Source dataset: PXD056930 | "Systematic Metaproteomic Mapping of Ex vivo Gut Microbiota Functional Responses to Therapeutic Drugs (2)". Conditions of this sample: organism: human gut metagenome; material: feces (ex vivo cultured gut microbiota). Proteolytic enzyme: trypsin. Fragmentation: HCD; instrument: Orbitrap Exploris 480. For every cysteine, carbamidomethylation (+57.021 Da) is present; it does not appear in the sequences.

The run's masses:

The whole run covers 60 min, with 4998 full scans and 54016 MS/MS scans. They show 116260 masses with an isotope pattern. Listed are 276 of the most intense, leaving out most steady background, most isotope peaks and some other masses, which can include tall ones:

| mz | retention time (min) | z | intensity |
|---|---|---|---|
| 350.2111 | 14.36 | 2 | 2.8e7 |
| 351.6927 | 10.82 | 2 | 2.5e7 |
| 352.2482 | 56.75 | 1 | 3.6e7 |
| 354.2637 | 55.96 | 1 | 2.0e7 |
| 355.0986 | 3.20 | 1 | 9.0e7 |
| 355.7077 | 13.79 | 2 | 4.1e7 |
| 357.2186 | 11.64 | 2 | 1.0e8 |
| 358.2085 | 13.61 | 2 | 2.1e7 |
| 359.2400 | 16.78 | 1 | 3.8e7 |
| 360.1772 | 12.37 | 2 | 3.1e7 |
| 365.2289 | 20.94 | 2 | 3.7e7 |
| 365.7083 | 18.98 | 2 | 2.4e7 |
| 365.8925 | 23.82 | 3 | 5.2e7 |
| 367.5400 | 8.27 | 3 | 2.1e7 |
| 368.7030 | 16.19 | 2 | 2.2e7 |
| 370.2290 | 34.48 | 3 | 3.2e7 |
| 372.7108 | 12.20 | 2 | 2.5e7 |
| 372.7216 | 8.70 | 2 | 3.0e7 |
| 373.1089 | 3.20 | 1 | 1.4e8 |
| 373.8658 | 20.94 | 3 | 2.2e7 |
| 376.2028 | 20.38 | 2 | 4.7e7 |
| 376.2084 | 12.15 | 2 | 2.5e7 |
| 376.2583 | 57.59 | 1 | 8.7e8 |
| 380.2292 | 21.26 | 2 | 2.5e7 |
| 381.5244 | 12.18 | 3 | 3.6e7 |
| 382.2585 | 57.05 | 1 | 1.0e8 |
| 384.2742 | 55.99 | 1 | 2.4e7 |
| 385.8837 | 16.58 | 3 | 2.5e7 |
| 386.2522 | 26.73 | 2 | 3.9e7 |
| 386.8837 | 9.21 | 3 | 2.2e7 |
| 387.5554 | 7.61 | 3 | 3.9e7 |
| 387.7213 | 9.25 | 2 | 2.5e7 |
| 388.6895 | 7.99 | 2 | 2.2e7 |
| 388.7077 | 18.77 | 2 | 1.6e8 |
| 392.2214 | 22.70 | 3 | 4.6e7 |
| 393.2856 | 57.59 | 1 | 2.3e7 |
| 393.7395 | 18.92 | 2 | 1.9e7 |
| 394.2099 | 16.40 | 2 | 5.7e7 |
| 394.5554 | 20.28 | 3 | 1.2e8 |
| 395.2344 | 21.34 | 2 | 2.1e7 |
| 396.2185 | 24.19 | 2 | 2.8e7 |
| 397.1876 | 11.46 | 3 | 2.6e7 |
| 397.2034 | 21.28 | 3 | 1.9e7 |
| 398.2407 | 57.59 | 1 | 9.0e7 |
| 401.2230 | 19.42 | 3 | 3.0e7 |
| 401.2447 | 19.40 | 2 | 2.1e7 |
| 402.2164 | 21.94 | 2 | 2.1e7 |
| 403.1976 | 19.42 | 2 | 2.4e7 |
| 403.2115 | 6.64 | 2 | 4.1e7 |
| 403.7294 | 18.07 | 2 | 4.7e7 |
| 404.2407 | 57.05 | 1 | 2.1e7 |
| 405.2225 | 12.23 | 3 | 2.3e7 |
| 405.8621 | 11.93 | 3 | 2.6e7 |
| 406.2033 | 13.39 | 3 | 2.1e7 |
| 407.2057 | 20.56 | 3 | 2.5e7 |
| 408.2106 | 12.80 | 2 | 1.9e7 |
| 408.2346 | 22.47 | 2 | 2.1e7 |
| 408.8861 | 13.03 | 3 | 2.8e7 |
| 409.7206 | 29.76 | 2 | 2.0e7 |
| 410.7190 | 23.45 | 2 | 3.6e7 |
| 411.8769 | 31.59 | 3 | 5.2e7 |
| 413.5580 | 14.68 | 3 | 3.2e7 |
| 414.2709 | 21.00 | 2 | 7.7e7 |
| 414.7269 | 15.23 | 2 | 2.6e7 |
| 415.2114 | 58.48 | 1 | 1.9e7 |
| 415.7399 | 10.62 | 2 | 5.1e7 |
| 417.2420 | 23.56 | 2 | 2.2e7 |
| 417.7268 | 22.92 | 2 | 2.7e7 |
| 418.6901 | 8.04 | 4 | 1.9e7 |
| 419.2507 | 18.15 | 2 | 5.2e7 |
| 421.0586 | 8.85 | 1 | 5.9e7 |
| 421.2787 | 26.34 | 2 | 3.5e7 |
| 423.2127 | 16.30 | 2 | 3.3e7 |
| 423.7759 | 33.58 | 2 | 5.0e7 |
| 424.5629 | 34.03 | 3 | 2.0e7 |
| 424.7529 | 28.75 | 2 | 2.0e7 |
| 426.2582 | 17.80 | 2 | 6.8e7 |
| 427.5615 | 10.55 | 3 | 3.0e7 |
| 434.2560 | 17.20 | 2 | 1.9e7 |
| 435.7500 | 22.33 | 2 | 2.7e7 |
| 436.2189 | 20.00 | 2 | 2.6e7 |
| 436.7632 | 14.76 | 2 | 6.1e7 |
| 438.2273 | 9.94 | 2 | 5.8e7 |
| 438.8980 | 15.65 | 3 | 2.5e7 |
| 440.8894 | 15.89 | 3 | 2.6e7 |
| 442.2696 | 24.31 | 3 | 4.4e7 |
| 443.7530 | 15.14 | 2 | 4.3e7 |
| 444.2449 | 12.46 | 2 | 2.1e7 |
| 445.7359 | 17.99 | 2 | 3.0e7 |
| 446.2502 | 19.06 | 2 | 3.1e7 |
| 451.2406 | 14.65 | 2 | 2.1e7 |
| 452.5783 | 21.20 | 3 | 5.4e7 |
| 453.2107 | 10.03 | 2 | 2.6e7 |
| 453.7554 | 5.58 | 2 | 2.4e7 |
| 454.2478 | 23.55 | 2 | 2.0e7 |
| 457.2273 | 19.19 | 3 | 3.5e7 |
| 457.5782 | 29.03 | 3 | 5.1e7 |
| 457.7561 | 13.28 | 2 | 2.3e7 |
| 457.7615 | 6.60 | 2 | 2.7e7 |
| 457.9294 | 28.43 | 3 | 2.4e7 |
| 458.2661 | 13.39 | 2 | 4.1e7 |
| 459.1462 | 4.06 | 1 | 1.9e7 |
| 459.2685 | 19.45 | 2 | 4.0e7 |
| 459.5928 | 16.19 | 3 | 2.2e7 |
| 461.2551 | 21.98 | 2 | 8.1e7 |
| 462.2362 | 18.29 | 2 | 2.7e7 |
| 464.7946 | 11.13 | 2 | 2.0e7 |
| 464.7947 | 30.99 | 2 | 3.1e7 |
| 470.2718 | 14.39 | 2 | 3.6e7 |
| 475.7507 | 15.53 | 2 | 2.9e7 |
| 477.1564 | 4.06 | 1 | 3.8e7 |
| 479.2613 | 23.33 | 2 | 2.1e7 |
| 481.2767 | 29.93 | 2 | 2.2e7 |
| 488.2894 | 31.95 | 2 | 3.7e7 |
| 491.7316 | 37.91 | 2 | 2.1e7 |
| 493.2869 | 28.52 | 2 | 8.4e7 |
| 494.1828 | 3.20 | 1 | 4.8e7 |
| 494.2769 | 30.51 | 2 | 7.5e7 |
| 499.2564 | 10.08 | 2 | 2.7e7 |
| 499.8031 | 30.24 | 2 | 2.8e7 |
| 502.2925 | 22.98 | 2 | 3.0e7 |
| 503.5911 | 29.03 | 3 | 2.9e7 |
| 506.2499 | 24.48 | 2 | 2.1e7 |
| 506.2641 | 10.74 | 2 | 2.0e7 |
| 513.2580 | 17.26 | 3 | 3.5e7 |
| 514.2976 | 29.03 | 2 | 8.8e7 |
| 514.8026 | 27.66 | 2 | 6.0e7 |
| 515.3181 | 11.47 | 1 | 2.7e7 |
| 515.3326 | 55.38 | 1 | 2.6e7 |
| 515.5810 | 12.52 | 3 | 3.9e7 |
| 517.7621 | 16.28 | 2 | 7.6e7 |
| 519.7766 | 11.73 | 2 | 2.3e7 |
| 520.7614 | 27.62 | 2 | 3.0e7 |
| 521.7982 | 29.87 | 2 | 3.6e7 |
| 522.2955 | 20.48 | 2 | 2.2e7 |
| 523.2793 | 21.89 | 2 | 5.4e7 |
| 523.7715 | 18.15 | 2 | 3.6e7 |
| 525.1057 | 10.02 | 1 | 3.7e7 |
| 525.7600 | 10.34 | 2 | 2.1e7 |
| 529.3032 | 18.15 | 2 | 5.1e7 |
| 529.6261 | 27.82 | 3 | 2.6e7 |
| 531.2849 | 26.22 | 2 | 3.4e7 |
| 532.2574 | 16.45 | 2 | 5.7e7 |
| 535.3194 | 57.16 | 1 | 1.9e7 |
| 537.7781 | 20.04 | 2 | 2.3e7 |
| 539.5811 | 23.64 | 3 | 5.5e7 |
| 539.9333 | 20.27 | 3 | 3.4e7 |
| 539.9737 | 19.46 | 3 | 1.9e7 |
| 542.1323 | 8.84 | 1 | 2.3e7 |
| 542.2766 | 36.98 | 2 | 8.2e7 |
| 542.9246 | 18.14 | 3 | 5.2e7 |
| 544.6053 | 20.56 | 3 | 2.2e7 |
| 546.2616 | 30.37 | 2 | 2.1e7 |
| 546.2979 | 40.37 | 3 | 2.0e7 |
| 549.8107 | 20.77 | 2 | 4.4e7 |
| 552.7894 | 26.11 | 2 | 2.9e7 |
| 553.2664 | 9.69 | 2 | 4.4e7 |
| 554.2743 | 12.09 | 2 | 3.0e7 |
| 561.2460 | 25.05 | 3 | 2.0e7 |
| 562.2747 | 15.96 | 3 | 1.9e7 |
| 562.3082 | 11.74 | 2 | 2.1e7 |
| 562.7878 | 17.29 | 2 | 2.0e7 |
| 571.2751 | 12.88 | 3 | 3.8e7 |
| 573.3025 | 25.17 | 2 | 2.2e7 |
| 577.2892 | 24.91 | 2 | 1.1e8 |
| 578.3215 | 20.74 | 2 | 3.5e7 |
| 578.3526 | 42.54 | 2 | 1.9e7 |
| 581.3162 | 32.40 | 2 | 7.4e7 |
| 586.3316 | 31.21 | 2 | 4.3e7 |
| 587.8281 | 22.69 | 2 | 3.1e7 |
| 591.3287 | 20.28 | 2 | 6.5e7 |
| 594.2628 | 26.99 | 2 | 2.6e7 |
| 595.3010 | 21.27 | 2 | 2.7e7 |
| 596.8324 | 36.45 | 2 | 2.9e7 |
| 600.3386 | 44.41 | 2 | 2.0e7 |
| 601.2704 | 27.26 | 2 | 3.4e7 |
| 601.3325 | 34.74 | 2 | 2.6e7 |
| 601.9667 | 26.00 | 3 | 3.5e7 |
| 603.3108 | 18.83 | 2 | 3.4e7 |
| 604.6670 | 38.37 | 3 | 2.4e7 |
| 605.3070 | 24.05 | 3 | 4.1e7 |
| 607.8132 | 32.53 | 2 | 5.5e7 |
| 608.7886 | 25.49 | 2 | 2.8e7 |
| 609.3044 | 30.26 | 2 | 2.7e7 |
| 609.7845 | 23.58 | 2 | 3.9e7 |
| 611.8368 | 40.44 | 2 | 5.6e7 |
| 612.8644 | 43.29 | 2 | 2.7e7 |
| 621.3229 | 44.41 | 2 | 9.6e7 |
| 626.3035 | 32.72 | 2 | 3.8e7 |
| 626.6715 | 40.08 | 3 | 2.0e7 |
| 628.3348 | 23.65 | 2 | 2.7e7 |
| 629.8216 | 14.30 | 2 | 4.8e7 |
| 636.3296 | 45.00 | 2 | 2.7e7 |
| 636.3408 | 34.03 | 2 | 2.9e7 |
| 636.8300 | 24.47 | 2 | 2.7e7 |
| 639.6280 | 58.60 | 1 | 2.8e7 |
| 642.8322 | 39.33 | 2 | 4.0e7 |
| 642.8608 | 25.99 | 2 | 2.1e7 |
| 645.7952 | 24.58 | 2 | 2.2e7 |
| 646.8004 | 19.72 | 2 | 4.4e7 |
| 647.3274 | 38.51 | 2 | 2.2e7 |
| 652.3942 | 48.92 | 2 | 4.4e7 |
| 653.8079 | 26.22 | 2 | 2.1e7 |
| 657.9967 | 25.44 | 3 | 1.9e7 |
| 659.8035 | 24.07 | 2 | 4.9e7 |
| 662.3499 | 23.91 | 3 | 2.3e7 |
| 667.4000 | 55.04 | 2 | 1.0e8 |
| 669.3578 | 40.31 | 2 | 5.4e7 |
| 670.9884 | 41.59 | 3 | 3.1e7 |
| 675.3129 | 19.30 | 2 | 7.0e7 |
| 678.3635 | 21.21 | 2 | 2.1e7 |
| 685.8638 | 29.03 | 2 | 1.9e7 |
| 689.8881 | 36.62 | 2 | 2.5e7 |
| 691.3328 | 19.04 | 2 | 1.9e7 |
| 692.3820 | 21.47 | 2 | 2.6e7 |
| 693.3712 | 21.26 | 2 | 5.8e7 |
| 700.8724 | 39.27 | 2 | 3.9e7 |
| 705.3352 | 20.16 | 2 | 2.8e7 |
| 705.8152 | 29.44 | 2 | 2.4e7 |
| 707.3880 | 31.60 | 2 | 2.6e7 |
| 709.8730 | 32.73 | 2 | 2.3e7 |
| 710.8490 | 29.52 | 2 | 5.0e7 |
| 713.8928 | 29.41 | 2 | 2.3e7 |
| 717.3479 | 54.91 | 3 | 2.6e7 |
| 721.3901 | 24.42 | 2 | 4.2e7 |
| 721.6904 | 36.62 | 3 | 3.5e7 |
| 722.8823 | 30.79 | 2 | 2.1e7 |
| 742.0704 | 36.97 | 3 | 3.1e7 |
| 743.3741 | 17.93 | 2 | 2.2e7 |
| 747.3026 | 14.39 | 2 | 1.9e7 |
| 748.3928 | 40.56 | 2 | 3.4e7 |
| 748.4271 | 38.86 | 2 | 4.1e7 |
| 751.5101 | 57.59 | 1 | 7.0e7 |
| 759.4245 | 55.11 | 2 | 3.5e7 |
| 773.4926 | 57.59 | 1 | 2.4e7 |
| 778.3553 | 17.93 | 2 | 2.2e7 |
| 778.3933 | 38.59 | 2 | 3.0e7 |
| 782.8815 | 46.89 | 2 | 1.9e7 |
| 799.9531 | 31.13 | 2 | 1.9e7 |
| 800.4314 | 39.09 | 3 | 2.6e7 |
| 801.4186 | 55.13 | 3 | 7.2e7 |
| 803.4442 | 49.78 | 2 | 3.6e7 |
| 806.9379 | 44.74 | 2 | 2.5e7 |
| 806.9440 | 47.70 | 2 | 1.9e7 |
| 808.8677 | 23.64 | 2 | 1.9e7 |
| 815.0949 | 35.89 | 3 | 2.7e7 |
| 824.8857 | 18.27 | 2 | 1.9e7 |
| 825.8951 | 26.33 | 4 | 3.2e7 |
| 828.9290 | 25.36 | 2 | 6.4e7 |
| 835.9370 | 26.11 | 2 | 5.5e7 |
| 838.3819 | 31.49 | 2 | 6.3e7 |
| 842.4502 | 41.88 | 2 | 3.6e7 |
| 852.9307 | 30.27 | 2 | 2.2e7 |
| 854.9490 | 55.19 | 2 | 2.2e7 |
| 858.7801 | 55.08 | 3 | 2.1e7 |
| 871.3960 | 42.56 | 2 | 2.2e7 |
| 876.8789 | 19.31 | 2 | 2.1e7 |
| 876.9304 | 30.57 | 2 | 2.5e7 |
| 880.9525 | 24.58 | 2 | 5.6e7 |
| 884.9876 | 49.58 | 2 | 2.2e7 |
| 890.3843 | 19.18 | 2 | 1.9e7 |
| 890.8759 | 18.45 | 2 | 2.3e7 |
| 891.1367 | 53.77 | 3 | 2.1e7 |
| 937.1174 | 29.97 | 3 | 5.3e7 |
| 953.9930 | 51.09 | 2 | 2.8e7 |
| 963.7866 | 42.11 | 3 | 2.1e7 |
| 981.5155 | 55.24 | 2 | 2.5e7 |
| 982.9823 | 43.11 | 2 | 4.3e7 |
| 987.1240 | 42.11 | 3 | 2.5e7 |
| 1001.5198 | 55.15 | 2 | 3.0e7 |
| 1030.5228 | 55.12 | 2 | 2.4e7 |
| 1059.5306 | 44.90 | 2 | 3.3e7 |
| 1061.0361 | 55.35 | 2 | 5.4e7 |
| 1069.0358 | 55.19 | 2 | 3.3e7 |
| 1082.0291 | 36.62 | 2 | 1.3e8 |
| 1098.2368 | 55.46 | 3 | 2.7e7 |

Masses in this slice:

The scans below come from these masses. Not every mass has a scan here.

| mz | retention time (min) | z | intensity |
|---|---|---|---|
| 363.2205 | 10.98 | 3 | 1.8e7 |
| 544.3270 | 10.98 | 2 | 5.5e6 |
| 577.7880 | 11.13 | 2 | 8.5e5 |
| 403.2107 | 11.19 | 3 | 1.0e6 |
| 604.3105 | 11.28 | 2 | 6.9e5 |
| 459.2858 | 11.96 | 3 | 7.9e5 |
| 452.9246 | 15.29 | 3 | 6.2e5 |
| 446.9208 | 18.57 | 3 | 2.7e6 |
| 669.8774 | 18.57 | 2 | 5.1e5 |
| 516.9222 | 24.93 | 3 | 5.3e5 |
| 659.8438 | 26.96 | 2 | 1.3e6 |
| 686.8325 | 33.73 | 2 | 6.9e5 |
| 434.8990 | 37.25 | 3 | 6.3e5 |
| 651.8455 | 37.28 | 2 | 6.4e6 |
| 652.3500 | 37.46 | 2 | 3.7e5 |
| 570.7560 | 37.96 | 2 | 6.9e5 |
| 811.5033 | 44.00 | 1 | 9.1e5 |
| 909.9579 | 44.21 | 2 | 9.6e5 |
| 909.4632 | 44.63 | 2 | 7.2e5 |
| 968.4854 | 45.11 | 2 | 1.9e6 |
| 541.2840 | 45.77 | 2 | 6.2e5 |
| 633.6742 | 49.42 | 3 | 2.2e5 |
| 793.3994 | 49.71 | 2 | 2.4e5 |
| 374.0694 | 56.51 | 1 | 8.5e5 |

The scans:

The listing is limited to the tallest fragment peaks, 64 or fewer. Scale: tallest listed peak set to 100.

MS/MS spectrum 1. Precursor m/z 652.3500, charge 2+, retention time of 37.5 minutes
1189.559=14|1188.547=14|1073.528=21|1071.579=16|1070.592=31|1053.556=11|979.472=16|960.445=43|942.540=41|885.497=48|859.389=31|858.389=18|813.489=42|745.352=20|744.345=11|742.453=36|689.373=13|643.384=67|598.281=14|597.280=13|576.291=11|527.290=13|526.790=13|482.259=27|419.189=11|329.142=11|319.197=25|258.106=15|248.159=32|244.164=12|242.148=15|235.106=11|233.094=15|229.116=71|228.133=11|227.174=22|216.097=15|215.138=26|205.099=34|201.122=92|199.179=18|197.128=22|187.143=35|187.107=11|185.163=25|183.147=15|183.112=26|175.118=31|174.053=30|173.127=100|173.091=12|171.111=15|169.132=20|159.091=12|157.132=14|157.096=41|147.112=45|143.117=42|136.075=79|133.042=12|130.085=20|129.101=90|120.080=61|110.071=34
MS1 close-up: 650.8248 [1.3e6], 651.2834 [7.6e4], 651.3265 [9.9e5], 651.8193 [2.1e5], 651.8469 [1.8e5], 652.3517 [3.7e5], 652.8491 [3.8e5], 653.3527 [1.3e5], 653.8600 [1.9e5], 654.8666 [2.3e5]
Match: TMQEAVGALINR picked at isotope +1 99%
Assignments:
175.118: y1
205.099: a2
233.094: b2
526.790: y10-H2O(2+)
527.290: y10-NH3(2+)
643.384: y6
742.453: y7
813.489: y8
1053.556: y10-NH3
1070.592: y10

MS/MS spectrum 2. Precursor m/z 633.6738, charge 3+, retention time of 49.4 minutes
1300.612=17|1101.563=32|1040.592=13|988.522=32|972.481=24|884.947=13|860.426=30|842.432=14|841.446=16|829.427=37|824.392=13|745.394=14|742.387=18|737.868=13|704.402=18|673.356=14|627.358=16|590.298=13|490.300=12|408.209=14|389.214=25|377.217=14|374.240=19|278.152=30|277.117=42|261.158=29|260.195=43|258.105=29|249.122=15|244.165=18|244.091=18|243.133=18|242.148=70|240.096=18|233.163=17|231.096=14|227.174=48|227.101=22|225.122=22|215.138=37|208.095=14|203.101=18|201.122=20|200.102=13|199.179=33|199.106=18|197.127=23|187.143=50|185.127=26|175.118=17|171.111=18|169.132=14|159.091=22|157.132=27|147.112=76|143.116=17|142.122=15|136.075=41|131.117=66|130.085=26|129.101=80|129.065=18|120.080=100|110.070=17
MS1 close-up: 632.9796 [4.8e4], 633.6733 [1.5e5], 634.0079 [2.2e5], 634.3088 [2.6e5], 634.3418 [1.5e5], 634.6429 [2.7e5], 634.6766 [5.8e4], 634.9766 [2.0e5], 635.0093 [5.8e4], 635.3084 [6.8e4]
Match: LQALENEIKDIQEDLK 90%
Assignments:
129.101: y1-H2O
130.085: y1-NH3
147.112: y1
225.122: b2-NH3
242.148: b2
260.195: y2
745.394: y6
829.427: y14(2+)
860.426: y7
884.947: y15-NH3(2+)
988.522: y8
Probable co-eluting peptide: ITEQEAQEMVDHLVMK (3+, m/z 634.31): b2 215.138, y2 278.152, y3 377.217, y4 490.300, y5 627.358, y6 742.387

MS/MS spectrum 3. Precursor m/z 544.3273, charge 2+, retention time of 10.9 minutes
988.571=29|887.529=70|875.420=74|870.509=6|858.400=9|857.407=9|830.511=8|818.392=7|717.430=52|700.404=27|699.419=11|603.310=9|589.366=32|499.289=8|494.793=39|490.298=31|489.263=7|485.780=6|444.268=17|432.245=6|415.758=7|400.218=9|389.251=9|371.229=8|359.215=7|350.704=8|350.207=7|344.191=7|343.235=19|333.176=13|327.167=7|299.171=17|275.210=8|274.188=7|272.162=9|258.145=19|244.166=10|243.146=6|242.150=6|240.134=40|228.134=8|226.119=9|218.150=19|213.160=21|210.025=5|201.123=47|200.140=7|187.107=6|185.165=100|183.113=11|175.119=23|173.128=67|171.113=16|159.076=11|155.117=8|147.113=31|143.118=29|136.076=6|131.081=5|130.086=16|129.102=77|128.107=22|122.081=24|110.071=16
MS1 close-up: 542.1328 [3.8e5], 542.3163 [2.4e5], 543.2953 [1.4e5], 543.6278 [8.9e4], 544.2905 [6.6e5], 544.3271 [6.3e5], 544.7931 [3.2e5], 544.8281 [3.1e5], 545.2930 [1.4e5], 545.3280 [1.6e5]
Match: VTGIQVTNKK 99%
Assignments:
129.102: y1-H2O
130.086: y1-NH3
131.081: int(TG-CO)
143.118: int(GI-CO)
147.113: y1
159.076: int(TG)
171.113: int(GI)
173.128: a2
183.113: b2-H2O
200.140: int(QV-CO)
201.123: b2
228.134: int(QV)
240.134: b3-H2O
242.150: int(IQ)
243.146: int(NK)
258.145: b3
272.162: int(TGI)
275.210: y2
299.171: int(GIQ)
343.235: a4
344.191: int(TNK)
350.207: y6-H2O(2+)
350.704: y6-NH3(2+)
359.215: y6(2+)
371.229: b4
389.251: y3
400.218: int(TGIQ)
415.758: y7(2+)
444.268: y8(2+)
490.298: y4
494.793: y9(2+)
499.289: b5
589.366: y5
699.419: y6-H2O
700.404: y6-NH3
717.430: y6
830.511: y7
870.509: y8-NH3
887.529: y8
988.571: y9

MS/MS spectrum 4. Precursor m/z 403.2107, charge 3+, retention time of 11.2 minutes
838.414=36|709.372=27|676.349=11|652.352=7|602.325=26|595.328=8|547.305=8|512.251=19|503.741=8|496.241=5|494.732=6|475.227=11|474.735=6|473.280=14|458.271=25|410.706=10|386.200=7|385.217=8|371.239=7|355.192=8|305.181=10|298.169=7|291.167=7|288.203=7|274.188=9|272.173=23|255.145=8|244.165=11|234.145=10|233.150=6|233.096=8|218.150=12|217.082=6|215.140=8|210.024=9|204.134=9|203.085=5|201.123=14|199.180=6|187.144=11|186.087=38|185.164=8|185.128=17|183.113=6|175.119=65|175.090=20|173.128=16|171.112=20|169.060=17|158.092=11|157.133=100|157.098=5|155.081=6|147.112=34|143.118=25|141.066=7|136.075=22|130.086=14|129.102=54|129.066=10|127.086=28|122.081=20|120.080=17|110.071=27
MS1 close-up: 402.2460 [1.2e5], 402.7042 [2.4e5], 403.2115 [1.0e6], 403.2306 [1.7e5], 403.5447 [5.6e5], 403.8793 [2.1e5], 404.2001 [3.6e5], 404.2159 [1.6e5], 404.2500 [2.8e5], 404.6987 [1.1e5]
Match: AIGQEGGHSVPR 99%
Assignments:
110.071: imm H
143.118: int(IG-CO)
157.133: a2
158.092: y1-NH3
171.112: int(IG)
175.119: y1
185.128: b2
186.087: int(GQ)
255.145: y2-NH3
272.173: y2
298.169: y5(2+)
355.192: y7(2+)
371.239: y3
410.706: y8-H2O(2+)
458.271: y4
474.735: y9-H2O(2+)
475.227: y9-NH3(2+)
503.741: y10-NH3(2+)
512.251: y10(2+)
595.328: y5
652.352: y6
709.372: y7
838.414: y8

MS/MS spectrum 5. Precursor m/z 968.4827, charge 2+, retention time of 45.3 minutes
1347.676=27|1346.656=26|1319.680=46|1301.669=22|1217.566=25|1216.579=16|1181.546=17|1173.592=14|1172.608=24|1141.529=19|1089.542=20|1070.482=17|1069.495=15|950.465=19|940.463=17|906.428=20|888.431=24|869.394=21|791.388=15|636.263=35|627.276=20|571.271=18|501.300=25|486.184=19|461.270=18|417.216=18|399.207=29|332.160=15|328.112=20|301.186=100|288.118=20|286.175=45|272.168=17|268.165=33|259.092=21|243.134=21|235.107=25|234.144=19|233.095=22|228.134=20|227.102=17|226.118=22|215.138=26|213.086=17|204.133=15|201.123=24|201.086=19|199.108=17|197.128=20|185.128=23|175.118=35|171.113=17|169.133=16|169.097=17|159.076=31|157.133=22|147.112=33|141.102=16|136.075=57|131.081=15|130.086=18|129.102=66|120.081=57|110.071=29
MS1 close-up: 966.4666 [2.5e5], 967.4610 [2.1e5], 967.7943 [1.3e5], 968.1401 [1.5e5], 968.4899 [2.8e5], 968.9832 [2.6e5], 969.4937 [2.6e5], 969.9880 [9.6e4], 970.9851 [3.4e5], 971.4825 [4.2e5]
Match: SAEESIFSGDAELVSLPGK 90%
Assignments:
120.081: imm F
129.102: y1-H2O
130.086: y1-NH3
131.081: a2
147.112: y1
159.076: b2
204.133: y2
268.165: int(LPG)
288.118: b3
301.186: y3
486.184: b5-H2O
501.300: y5
1172.608: y12
1301.669: y13-H2O
1319.680: y13

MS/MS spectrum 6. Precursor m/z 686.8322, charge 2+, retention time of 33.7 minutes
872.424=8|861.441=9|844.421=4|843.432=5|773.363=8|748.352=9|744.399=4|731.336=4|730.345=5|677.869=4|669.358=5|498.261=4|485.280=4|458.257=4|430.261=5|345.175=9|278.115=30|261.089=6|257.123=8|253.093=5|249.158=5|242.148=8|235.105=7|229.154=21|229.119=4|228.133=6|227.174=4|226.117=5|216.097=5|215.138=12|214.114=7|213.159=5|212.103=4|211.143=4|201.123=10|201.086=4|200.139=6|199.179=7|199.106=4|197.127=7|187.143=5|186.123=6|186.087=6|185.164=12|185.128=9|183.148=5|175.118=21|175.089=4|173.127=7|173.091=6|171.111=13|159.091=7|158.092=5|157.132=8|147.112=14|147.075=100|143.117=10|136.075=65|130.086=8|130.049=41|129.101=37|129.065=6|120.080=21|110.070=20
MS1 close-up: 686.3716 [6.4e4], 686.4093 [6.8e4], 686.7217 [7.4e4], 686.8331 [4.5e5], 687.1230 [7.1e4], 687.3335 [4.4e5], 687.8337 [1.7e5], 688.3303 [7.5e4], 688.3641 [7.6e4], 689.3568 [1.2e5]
Match: IAGQQSYIYAMQ 99%
Assignments:
129.065: y1-H2O
130.049: y1-NH3
136.075: imm Y
147.075: y1
157.132: a2
158.092: int(GQ-CO)
185.128: b2
186.087: int(GQ)
216.097: int(QS)
235.105: int(YA)
242.148: b3
257.123: int(QQ)
261.089: y2-NH3
278.115: y2
498.261: b5
730.345: b7-H2O
731.336: b7-NH3
748.352: b7
843.432: b8-H2O
844.421: b8-NH3
861.441: b8

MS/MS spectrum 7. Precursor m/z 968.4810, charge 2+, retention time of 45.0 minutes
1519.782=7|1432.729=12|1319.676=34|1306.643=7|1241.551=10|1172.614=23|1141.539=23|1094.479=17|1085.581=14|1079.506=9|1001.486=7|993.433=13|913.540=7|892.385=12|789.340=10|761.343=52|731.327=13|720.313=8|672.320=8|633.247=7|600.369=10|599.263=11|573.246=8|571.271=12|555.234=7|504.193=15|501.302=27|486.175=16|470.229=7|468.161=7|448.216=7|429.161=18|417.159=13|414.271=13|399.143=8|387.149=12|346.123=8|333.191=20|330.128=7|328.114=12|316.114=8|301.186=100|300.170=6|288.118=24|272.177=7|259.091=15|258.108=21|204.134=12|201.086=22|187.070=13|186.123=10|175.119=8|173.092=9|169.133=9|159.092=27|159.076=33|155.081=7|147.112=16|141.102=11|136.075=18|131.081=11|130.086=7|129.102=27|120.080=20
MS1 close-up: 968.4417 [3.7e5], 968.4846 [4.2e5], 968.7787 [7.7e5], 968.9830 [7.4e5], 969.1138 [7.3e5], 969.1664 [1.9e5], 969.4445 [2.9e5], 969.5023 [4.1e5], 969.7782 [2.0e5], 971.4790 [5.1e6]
Same precursor as scan 5 and at about the same time. Shared peaks include that scan's b2, b3, y1, y2, y3, y5, y12 and y13.
Match: SAEESIFSGDAELVSLPGK 99%
Assignments:
120.080: imm F
129.102: y1-H2O
130.086: y1-NH3
131.081: a2
147.112: y1
155.081: int(PG)
159.076: b2
173.092: int(AE-CO)
186.123: y2-H2O
187.070: int(DA)
201.086: int(AE)
204.134: y2
259.091: int(EE)
288.118: b3
301.186: y3
316.114: int(DAE)
328.114: int(EES-H2O)
330.128: int(AEE)
346.123: int(EES)
414.271: y4
417.159: b4
501.302: y5
504.193: b5
599.263: b6-H2O
600.369: y6
913.540: y9
1085.581: y11
1172.614: y12
1319.676: y13

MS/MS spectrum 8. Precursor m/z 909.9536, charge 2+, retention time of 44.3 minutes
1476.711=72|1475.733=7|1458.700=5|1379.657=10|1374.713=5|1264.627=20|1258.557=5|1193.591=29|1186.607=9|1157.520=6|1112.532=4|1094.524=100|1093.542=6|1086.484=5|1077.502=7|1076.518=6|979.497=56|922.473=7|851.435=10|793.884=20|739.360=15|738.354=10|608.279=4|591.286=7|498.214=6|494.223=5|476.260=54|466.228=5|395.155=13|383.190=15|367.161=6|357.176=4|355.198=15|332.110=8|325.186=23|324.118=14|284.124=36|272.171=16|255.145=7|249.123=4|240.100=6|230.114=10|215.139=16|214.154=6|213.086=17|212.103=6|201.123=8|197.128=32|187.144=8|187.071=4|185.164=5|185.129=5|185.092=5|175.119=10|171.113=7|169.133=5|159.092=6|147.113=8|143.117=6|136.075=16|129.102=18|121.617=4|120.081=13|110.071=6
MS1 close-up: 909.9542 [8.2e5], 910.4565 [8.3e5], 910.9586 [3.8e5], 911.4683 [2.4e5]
Match: LTQPDAVN(+0.98)GALFDGFPR 99%
Assignments:
120.081: imm F
143.117: int(AV-CO)
171.113: int(AV)
175.119: y1
185.092: int(PD-CO)
185.129: int(AL)
187.071: int(DA)
187.144: a2
197.128: b2-H2O
212.103: int(TQ-H2O)
213.086: int(PD)
215.139: b2
230.114: int(TQ)
255.145: y2-NH3
272.171: y2
284.124: int(PDA)
325.186: b3-H2O
357.176: int(N(+0.98)GAL)
383.190: int(PDAV)
476.260: y4
591.286: y5
738.354: y6
793.884: y15-H2O(2+)
851.435: y7
922.473: y8
979.497: y9
1076.518: y10-H2O
1077.502: y10-NH3
1094.524: y10
1193.591: y11
1264.627: y12
1379.657: y13
1458.700: y14-H2O
1476.711: y14

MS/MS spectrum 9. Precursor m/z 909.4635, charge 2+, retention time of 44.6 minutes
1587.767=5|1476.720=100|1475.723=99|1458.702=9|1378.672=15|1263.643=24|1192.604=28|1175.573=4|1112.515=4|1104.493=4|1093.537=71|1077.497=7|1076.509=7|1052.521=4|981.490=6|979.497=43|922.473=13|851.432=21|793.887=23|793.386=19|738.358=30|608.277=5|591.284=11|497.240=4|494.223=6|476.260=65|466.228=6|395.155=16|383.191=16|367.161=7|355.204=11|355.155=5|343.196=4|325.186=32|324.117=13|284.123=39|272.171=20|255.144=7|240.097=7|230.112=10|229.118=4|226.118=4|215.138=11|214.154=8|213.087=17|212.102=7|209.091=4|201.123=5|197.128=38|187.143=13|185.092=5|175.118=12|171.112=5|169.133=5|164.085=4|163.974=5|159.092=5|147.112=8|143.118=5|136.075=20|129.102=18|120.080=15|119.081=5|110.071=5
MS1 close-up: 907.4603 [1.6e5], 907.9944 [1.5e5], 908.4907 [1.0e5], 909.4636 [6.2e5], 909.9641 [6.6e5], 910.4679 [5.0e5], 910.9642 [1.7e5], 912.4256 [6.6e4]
Compared with scan 8, the neutral mass is about 0.98 Da lighter. Recurring here: that scan's y1, y2, y4, y5, y6, y7, y8 and y9. Shifted by that mass: that scan's y10 to 1093.537, y11 to 1192.604, y12 to 1263.643, y13 to 1378.672, y14 to 1475.723.
Match: LTQPDAVNGALFDGFPR 99%
Assignments:
120.080: imm F
143.118: int(AV-CO)
171.112: int(AV)
175.118: y1
185.092: int(PD-CO)
187.143: a2
197.128: b2-H2O
212.102: int(TQ-H2O)
213.087: int(PD)
215.138: b2
226.118: int(QP)
230.112: int(TQ)
255.144: y2-NH3
272.171: y2
284.123: int(PDA)
325.186: b3-H2O
343.196: b3
383.191: int(PDAV)
476.260: y4
591.284: y5
738.358: y6
793.386: y15-H2O(2+)
793.887: y15-NH3(2+)
851.432: y7
922.473: y8
979.497: y9
1076.509: y10-NH3
1093.537: y10
1175.573: y11-NH3
1192.604: y11
1263.643: y12
1378.672: y13
1458.702: y14-NH3
1475.723: y14
1476.720: y14 M+1

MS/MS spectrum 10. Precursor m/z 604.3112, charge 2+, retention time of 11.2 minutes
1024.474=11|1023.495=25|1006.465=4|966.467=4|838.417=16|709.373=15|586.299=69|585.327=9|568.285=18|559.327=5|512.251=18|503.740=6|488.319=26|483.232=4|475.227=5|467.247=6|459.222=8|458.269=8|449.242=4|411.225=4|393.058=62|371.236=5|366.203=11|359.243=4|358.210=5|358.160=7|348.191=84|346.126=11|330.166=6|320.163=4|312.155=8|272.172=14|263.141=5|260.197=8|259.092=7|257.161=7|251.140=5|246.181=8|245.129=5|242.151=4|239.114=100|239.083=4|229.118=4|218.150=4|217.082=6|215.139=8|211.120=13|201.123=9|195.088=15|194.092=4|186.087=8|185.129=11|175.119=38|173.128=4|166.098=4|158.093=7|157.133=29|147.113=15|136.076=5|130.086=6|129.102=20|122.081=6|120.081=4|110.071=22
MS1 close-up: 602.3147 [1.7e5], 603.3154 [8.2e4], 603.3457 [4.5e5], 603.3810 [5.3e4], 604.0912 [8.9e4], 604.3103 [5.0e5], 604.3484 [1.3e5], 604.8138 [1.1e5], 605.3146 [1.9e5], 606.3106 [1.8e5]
Same neutral mass as scan 4, at another charge and at about the same time. Recurring here: that scan's b2, y1, y2, y3, y4, y7, y8 and y10(2+).
Match: AIGQEGGHSVPR 99%
Assignments:
110.071: imm H
157.133: a2
158.093: y1-NH3
175.119: y1
185.129: b2
242.151: b3
272.172: y2
371.236: y3
458.269: y4
475.227: y9-NH3(2+)
503.740: y10-NH3(2+)
512.251: y10(2+)
709.373: y7
838.417: y8
966.467: y9
1006.465: y10-NH3
1023.495: y10

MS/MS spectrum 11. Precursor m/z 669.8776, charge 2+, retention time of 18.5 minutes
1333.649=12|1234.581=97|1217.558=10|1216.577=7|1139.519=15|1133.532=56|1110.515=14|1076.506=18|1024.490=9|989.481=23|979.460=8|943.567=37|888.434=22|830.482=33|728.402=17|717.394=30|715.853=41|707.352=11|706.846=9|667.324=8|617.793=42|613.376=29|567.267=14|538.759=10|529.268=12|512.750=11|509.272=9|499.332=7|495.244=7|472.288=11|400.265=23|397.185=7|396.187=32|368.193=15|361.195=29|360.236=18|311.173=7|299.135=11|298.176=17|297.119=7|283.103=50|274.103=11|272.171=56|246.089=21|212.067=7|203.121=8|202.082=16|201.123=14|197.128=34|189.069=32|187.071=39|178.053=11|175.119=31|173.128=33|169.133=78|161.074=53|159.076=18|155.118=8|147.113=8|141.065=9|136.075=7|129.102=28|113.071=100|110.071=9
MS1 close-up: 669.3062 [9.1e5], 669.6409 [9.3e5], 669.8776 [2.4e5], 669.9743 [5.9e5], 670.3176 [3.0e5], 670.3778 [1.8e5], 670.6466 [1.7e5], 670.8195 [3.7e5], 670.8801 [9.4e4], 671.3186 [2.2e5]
Match: GN(-17.03)GAILINKDGKR 70%
Assignments:
175.119: y1
212.067: b3
283.103: b4
360.236: y3
368.193: a5
396.187: b5
472.288: y8(2+)
509.272: b6
717.394: y6
830.482: y7
943.567: y8

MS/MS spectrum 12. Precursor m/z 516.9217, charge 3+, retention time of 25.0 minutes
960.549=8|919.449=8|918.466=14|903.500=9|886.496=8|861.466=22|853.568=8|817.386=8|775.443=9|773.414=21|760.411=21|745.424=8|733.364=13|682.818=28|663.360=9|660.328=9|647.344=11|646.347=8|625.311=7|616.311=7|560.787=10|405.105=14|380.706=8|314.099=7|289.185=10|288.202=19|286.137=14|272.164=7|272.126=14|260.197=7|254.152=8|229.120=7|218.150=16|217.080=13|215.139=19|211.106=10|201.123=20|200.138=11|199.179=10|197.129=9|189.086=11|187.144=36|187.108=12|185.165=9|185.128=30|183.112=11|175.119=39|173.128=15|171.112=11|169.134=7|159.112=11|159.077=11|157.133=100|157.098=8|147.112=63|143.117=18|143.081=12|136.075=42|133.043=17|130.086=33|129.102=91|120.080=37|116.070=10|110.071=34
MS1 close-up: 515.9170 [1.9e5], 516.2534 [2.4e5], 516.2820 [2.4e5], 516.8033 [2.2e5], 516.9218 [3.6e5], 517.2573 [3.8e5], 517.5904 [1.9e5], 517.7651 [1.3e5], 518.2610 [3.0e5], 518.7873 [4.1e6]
Match: AIDECVKDTVEAAK 99%
Assignments:
129.102: y1-H2O
130.086: y1-NH3
133.043: imm C(cam)
147.112: y1
157.133: a2
185.128: b2
200.138: y2-H2O
201.123: y2-NH3
218.150: y2
272.126: int(EAA)
272.164: a3
289.185: y3
405.105: int(DEC)
560.787: y10(2+)
616.311: y11-H2O(2+)
625.311: y11(2+)
682.818: y12(2+)
733.364: y7
861.466: y8
960.549: y9

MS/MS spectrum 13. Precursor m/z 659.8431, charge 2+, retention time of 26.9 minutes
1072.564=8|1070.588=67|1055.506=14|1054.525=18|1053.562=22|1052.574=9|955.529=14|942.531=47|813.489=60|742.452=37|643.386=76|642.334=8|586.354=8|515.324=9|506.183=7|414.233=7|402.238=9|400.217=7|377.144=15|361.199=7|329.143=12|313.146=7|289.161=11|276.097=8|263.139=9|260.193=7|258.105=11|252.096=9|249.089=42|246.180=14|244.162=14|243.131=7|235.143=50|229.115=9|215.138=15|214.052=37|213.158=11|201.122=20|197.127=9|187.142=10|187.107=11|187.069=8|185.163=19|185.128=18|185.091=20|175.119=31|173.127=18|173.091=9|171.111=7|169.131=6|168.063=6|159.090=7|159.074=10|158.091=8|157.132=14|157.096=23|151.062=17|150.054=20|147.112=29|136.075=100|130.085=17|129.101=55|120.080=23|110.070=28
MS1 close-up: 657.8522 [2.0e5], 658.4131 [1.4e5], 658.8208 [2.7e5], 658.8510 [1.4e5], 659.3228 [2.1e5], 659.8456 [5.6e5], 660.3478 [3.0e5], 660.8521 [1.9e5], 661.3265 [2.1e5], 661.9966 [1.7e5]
Match: TM(+15.99)QEAVGALINR 99%
Assignments:
158.091: y1-NH3
175.119: y1
185.091: b2-CH4SO
249.089: b2
289.161: y2
313.146: b3-CH4SO
329.143: int(QEA)
377.144: b3
402.238: y3
506.183: b4
515.324: y4
586.354: y5
643.386: y6
742.452: y7
813.489: y8
942.531: y9
1052.574: y10-H2O
1053.562: y10-NH3
1070.588: y10

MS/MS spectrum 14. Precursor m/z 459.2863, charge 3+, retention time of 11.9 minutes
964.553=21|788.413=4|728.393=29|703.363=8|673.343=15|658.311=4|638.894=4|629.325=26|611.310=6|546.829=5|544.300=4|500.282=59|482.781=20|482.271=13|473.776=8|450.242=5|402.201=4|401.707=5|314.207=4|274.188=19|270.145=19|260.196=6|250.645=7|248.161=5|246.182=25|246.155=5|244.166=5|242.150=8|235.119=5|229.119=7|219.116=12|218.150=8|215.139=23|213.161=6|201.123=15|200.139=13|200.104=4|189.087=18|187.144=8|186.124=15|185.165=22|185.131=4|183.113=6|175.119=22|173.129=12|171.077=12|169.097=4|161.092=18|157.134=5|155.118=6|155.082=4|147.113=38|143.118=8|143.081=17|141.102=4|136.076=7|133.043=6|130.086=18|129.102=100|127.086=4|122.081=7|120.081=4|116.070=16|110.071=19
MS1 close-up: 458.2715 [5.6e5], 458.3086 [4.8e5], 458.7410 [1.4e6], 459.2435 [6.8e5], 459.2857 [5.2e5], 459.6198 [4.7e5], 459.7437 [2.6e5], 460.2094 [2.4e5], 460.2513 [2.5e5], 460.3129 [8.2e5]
Match: VLAKPGSIKPHTK 99%
Assignments:
110.071: imm H
116.070: y2-NH3(2+)
129.102: y1-H2O
130.086: y1-NH3
147.113: y1
185.165: a2
213.161: b2
248.161: y2
473.776: y9-H2O(2+)
482.271: y4
482.781: y9(2+)
546.829: y10(2+)
638.894: y12(2+)
964.553: y9

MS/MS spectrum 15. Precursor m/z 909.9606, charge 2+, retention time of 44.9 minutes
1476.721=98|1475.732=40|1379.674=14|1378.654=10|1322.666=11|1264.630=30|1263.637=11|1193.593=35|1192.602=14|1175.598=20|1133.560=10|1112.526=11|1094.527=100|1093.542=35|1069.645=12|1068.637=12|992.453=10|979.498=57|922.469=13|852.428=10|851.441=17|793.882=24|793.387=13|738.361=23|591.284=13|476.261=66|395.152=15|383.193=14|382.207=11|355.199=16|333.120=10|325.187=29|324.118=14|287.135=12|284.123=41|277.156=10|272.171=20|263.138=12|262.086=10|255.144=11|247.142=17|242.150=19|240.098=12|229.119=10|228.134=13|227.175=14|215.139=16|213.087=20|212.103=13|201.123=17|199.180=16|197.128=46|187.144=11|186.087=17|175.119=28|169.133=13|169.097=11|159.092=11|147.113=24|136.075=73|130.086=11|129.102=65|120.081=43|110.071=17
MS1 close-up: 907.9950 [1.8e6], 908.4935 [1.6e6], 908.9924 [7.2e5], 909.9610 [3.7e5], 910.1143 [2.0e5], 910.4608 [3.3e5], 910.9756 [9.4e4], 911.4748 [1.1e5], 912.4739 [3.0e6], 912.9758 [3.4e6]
The same precursor as scan 8. Shared peaks include that scan's y6, y7, y8, y9, y10, y11, y12 and y14.
Match: LTQPDAVN(+0.98)GALFDGFPR 75%; or LTQPDAVNGALFDGFPR picked at isotope +1 15%
The 1 Da shift has two readings: isotope or deamidation.
Assignments, assuming the first:
120.081: imm F
175.119: y1
187.144: a2
197.128: b2-H2O
213.087: int(PD)
215.139: b2
242.150: int(GAL)
255.144: y2-NH3
272.171: y2
284.123: int(PDA)
325.187: b3-H2O
383.193: int(PDAV)
476.261: y4
591.284: y5
738.361: y6
793.882: y15-H2O(2+)
851.441: y7
922.469: y8
979.498: y9
1094.527: y10
1193.593: y11
1264.630: y12
1476.721: y14

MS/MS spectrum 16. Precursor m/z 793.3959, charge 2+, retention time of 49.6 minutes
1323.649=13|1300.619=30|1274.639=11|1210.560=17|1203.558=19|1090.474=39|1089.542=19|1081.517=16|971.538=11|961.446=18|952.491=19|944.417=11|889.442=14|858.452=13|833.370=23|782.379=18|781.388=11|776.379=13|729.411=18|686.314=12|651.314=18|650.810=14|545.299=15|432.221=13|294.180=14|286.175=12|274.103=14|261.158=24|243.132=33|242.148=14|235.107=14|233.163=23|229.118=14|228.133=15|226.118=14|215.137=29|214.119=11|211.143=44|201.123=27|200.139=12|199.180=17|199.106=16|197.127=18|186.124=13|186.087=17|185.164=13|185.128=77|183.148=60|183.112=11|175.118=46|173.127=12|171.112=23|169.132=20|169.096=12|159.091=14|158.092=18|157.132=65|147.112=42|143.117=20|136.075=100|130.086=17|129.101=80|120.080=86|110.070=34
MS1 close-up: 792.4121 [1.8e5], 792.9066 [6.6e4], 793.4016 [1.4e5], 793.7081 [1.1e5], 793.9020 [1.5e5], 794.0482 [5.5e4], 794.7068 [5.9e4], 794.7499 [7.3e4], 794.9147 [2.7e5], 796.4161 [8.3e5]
Match: AITPIEQFNDYFK 99%
Assignments:
120.080: imm F
129.101: y1-H2O
130.086: y1-NH3
136.075: imm Y
147.112: y1
157.132: a2
185.128: b2
286.175: b3
294.180: y2
650.810: y10(2+)
651.314: y10(2+) M+1
686.314: y5
833.370: y6
944.417: y7-NH3
961.446: y7
1090.474: y8
1203.558: y9
1300.619: y10

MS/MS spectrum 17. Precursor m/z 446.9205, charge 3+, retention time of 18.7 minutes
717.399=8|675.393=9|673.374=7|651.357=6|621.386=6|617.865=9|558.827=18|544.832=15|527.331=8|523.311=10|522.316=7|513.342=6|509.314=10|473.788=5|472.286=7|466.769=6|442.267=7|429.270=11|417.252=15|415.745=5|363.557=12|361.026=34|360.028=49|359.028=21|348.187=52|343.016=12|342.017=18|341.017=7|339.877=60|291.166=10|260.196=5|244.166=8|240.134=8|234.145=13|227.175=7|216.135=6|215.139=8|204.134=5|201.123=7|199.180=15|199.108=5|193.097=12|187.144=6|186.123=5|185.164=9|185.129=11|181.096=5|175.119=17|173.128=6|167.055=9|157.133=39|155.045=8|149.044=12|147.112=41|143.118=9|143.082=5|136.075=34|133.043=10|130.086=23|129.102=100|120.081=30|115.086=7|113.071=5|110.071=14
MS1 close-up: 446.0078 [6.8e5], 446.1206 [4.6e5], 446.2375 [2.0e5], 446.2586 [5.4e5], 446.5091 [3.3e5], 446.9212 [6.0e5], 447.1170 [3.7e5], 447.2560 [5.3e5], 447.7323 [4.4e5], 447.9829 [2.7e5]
Match: TLNIVFPM(+15.99)FIK 75%
Assignments:
120.081: imm F
129.102: y1-H2O
130.086: y1-NH3
147.112: y1
187.144: a2
204.134: y3(2+)
215.139: b2
260.196: y2
442.267: b4
651.357: y5

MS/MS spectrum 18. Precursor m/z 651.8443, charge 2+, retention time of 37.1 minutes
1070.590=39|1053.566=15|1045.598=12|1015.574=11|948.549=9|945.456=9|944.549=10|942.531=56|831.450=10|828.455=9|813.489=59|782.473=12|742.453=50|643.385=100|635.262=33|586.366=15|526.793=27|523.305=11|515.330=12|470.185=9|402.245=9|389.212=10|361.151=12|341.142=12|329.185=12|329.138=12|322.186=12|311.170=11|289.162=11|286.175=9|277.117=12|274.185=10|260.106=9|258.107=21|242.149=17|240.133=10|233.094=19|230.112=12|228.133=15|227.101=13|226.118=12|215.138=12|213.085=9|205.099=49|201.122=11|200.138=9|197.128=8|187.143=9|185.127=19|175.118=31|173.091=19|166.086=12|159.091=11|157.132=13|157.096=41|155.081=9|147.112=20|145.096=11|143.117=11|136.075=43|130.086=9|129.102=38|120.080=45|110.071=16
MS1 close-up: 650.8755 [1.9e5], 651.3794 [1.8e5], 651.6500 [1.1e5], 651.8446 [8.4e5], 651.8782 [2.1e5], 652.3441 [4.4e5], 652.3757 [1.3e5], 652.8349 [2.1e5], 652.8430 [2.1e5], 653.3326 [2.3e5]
Relative to scan 13, this peptide measures about 16.00 Da lighter. Recurring here: that scan's y3, y4, y5, y6, y7, y8, y9 and y10. Moved by the same mass: scan 13's b2 to 233.094, b3 to 361.151.
Match: TMQEAVGALINR 99%
Assignments:
129.102: int(VG-CO)
157.096: int(VG)
157.132: int(AL-CO)
175.118: y1
185.127: int(AL)
200.138: int(IN-CO)
205.099: a2
228.133: int(IN)
230.112: int(QE-CO)
233.094: b2
242.149: int(GAL)
258.107: int(QE)
260.106: int(MQ)
289.162: y2
361.151: b3
402.245: y3
515.330: y4
526.793: y10-H2O(2+)
586.366: y5
643.385: y6
742.453: y7
813.489: y8
942.531: y9
1053.566: y10-NH3
1070.590: y10
Probable co-eluting peptide: TAIAIDTIINQK (2+, m/z 650.88): y1 147.112, b2 173.091, b3 286.175, y3 389.212, y7 831.450, y9 1015.574

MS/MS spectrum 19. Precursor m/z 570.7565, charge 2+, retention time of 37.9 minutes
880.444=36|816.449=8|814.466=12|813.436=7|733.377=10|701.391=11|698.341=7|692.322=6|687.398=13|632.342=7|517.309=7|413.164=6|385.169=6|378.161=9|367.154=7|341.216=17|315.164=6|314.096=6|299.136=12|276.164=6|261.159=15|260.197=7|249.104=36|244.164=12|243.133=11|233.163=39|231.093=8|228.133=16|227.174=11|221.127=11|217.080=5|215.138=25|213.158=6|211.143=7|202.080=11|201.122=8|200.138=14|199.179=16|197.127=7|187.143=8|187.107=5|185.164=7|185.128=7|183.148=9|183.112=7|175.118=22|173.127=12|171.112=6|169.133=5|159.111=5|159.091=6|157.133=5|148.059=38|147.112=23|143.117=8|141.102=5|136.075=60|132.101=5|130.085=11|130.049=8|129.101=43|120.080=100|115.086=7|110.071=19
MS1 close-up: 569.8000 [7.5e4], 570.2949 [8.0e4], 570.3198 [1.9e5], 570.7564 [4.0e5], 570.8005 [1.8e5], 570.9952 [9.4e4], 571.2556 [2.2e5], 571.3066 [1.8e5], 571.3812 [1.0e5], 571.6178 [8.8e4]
Match: EDSVSNLFTE 40%
Assignments:
120.080: imm F
130.049: y1-H2O
148.059: y1
217.080: a2
231.093: y2-H2O
249.104: y2
314.096: b3-H2O
315.164: int(SNL)
378.161: y3-H2O
413.164: b4-H2O
692.322: y6-H2O

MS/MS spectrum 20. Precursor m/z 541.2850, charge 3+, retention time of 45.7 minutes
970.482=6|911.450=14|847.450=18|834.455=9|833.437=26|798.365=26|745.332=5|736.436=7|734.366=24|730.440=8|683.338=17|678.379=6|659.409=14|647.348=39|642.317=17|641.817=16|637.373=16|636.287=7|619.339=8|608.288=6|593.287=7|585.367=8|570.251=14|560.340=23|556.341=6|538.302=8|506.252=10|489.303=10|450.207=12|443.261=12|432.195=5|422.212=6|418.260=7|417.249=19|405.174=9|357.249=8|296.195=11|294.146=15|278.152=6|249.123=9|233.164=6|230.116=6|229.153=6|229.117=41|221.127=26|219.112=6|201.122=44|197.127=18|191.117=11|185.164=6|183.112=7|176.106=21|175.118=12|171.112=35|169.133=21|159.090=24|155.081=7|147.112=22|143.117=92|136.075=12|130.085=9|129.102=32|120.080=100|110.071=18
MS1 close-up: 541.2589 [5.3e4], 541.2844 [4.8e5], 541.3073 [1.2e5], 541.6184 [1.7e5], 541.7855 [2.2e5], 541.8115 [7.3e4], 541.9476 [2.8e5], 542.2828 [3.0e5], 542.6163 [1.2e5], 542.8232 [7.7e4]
Match: STQEAVEFAVAASALK 90%
Assignments:
120.080: imm F
129.102: y1-H2O
130.085: y1-NH3
147.112: y1
201.122: y4-NH3(2+)
418.260: y4
489.303: y5
560.340: y6
659.409: y7
730.440: y8
745.332: b7

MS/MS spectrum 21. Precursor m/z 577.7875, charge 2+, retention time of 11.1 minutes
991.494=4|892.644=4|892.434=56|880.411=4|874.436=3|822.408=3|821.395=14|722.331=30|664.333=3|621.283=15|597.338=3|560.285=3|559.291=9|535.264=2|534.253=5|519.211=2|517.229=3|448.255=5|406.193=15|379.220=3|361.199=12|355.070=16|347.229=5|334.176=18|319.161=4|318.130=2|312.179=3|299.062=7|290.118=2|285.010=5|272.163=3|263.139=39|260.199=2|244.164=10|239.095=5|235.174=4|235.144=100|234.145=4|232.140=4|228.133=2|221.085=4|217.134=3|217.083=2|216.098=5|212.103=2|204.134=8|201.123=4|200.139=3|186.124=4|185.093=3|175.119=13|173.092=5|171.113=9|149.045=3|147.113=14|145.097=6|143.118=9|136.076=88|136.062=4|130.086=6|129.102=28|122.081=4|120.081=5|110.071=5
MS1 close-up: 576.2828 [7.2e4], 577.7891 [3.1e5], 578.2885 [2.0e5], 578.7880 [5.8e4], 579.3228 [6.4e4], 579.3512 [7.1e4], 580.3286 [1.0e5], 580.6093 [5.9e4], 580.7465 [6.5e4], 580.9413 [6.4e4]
Match: YVAVTSQSDGK 99%
Assignments:
129.102: y1-H2O
130.086: y1-NH3
136.076: imm Y
143.118: int(VA-CO)
147.113: y1
171.113: int(VA)
186.124: y2-H2O
201.123: int(VT)
204.134: y2
216.098: int(SQ)
235.144: a2
263.139: b2
319.161: y3
334.176: b3
406.193: y4
517.229: y5-NH3
534.253: y5
621.283: y6
722.331: y7
821.395: y8
892.434: y9

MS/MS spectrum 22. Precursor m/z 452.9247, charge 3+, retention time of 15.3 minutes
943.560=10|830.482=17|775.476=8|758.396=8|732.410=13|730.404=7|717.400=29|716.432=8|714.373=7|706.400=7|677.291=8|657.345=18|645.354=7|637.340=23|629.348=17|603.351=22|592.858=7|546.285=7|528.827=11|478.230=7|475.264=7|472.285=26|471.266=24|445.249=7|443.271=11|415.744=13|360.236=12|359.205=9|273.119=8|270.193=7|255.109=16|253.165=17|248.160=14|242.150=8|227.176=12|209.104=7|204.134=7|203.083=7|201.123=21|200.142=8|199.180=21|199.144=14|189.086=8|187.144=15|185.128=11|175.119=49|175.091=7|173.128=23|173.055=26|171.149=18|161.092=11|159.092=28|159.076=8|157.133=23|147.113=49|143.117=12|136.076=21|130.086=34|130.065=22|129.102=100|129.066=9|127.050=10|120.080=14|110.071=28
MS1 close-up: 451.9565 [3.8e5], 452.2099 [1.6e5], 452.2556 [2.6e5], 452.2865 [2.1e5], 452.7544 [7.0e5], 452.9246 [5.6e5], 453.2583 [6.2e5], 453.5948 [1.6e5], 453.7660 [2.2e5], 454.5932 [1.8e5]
Match: GN(+0.98)GAILINKDGKR 98%
Assignments:
173.055: b2
175.119: y1
242.150: int(GAI)
359.205: y6(2+)
360.236: y3
415.744: y7(2+)
472.285: y8(2+)
475.264: y4
528.827: y9(2+)
592.858: y11(2+)
603.351: y5
717.400: y6
830.482: y7
943.560: y8

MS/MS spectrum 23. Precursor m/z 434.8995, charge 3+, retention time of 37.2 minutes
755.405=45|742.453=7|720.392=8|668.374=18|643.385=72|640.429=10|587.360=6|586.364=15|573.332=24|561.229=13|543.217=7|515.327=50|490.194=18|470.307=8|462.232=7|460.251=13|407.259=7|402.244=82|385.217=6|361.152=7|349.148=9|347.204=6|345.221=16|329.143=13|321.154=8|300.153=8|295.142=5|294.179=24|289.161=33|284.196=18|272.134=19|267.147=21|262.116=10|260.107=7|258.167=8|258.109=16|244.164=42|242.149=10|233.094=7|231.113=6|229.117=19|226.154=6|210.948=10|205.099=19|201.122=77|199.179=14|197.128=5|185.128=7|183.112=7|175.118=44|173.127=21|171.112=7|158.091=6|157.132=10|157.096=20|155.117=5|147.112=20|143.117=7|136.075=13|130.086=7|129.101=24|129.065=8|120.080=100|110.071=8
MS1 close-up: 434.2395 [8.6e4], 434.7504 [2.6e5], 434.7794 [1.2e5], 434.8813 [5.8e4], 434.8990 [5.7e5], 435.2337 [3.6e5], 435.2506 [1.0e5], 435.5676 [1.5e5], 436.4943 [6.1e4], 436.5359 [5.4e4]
Same neutral mass as scan 18, in a different charge state and at about the same time. Shared peaks include that scan's b3, y1, y2, y3, y4, y5, y6 and y7.
Match: TMQEAVGALINR 99%
Assignments:
158.091: y1-NH3
175.118: y1
205.099: a2
233.094: b2
242.149: int(GAL)
258.167: y4(2+)
272.134: y2-NH3
289.161: y2
300.153: int(EAV)
329.143: int(QEA)
361.152: b3
385.217: y3-NH3
402.244: y3
490.194: b4
515.327: y4
543.217: b5-H2O
561.229: b5
586.364: y5
643.385: y6
742.453: y7

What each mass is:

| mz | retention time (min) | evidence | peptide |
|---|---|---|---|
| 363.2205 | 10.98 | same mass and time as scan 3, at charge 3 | VTGIQVTNKK |
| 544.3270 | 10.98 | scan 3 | VTGIQVTNKK |
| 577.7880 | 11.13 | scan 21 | YVAVTSQSDGK |
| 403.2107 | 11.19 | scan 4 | AIGQEGGHSVPR |
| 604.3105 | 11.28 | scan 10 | AIGQEGGHSVPR |
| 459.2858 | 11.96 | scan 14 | VLAKPGSIKPHTK |
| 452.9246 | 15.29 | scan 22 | GN(+0.98)GAILINKDGKR |
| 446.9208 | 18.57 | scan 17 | TLNIVFPM(+15.99)FIK (uncertain) |
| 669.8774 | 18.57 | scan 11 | GN(-17.03)GAILINKDGKR (uncertain) |
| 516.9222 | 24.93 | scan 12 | AIDECVKDTVEAAK |
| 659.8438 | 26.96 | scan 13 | TM(+15.99)QEAVGALINR |
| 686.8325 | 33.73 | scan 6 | IAGQQSYIYAMQ |
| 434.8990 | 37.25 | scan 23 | TMQEAVGALINR |
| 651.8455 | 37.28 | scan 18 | TMQEAVGALINR |
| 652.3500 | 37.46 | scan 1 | TMQEAVGALINR picked at isotope +1 |
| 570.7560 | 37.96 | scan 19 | EDSVSNLFTE (only a guess) |
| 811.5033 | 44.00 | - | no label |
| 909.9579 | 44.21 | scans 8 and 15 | LTQPDAVN(+0.98)GALFDGFPR |
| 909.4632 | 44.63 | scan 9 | LTQPDAVNGALFDGFPR |
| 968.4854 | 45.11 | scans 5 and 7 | SAEESIFSGDAELVSLPGK |
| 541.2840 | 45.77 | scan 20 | STQEAVEFAVAASALK |
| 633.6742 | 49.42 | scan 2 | LQALENEIKDIQEDLK |
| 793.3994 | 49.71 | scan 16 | AITPIEQFNDYFK |
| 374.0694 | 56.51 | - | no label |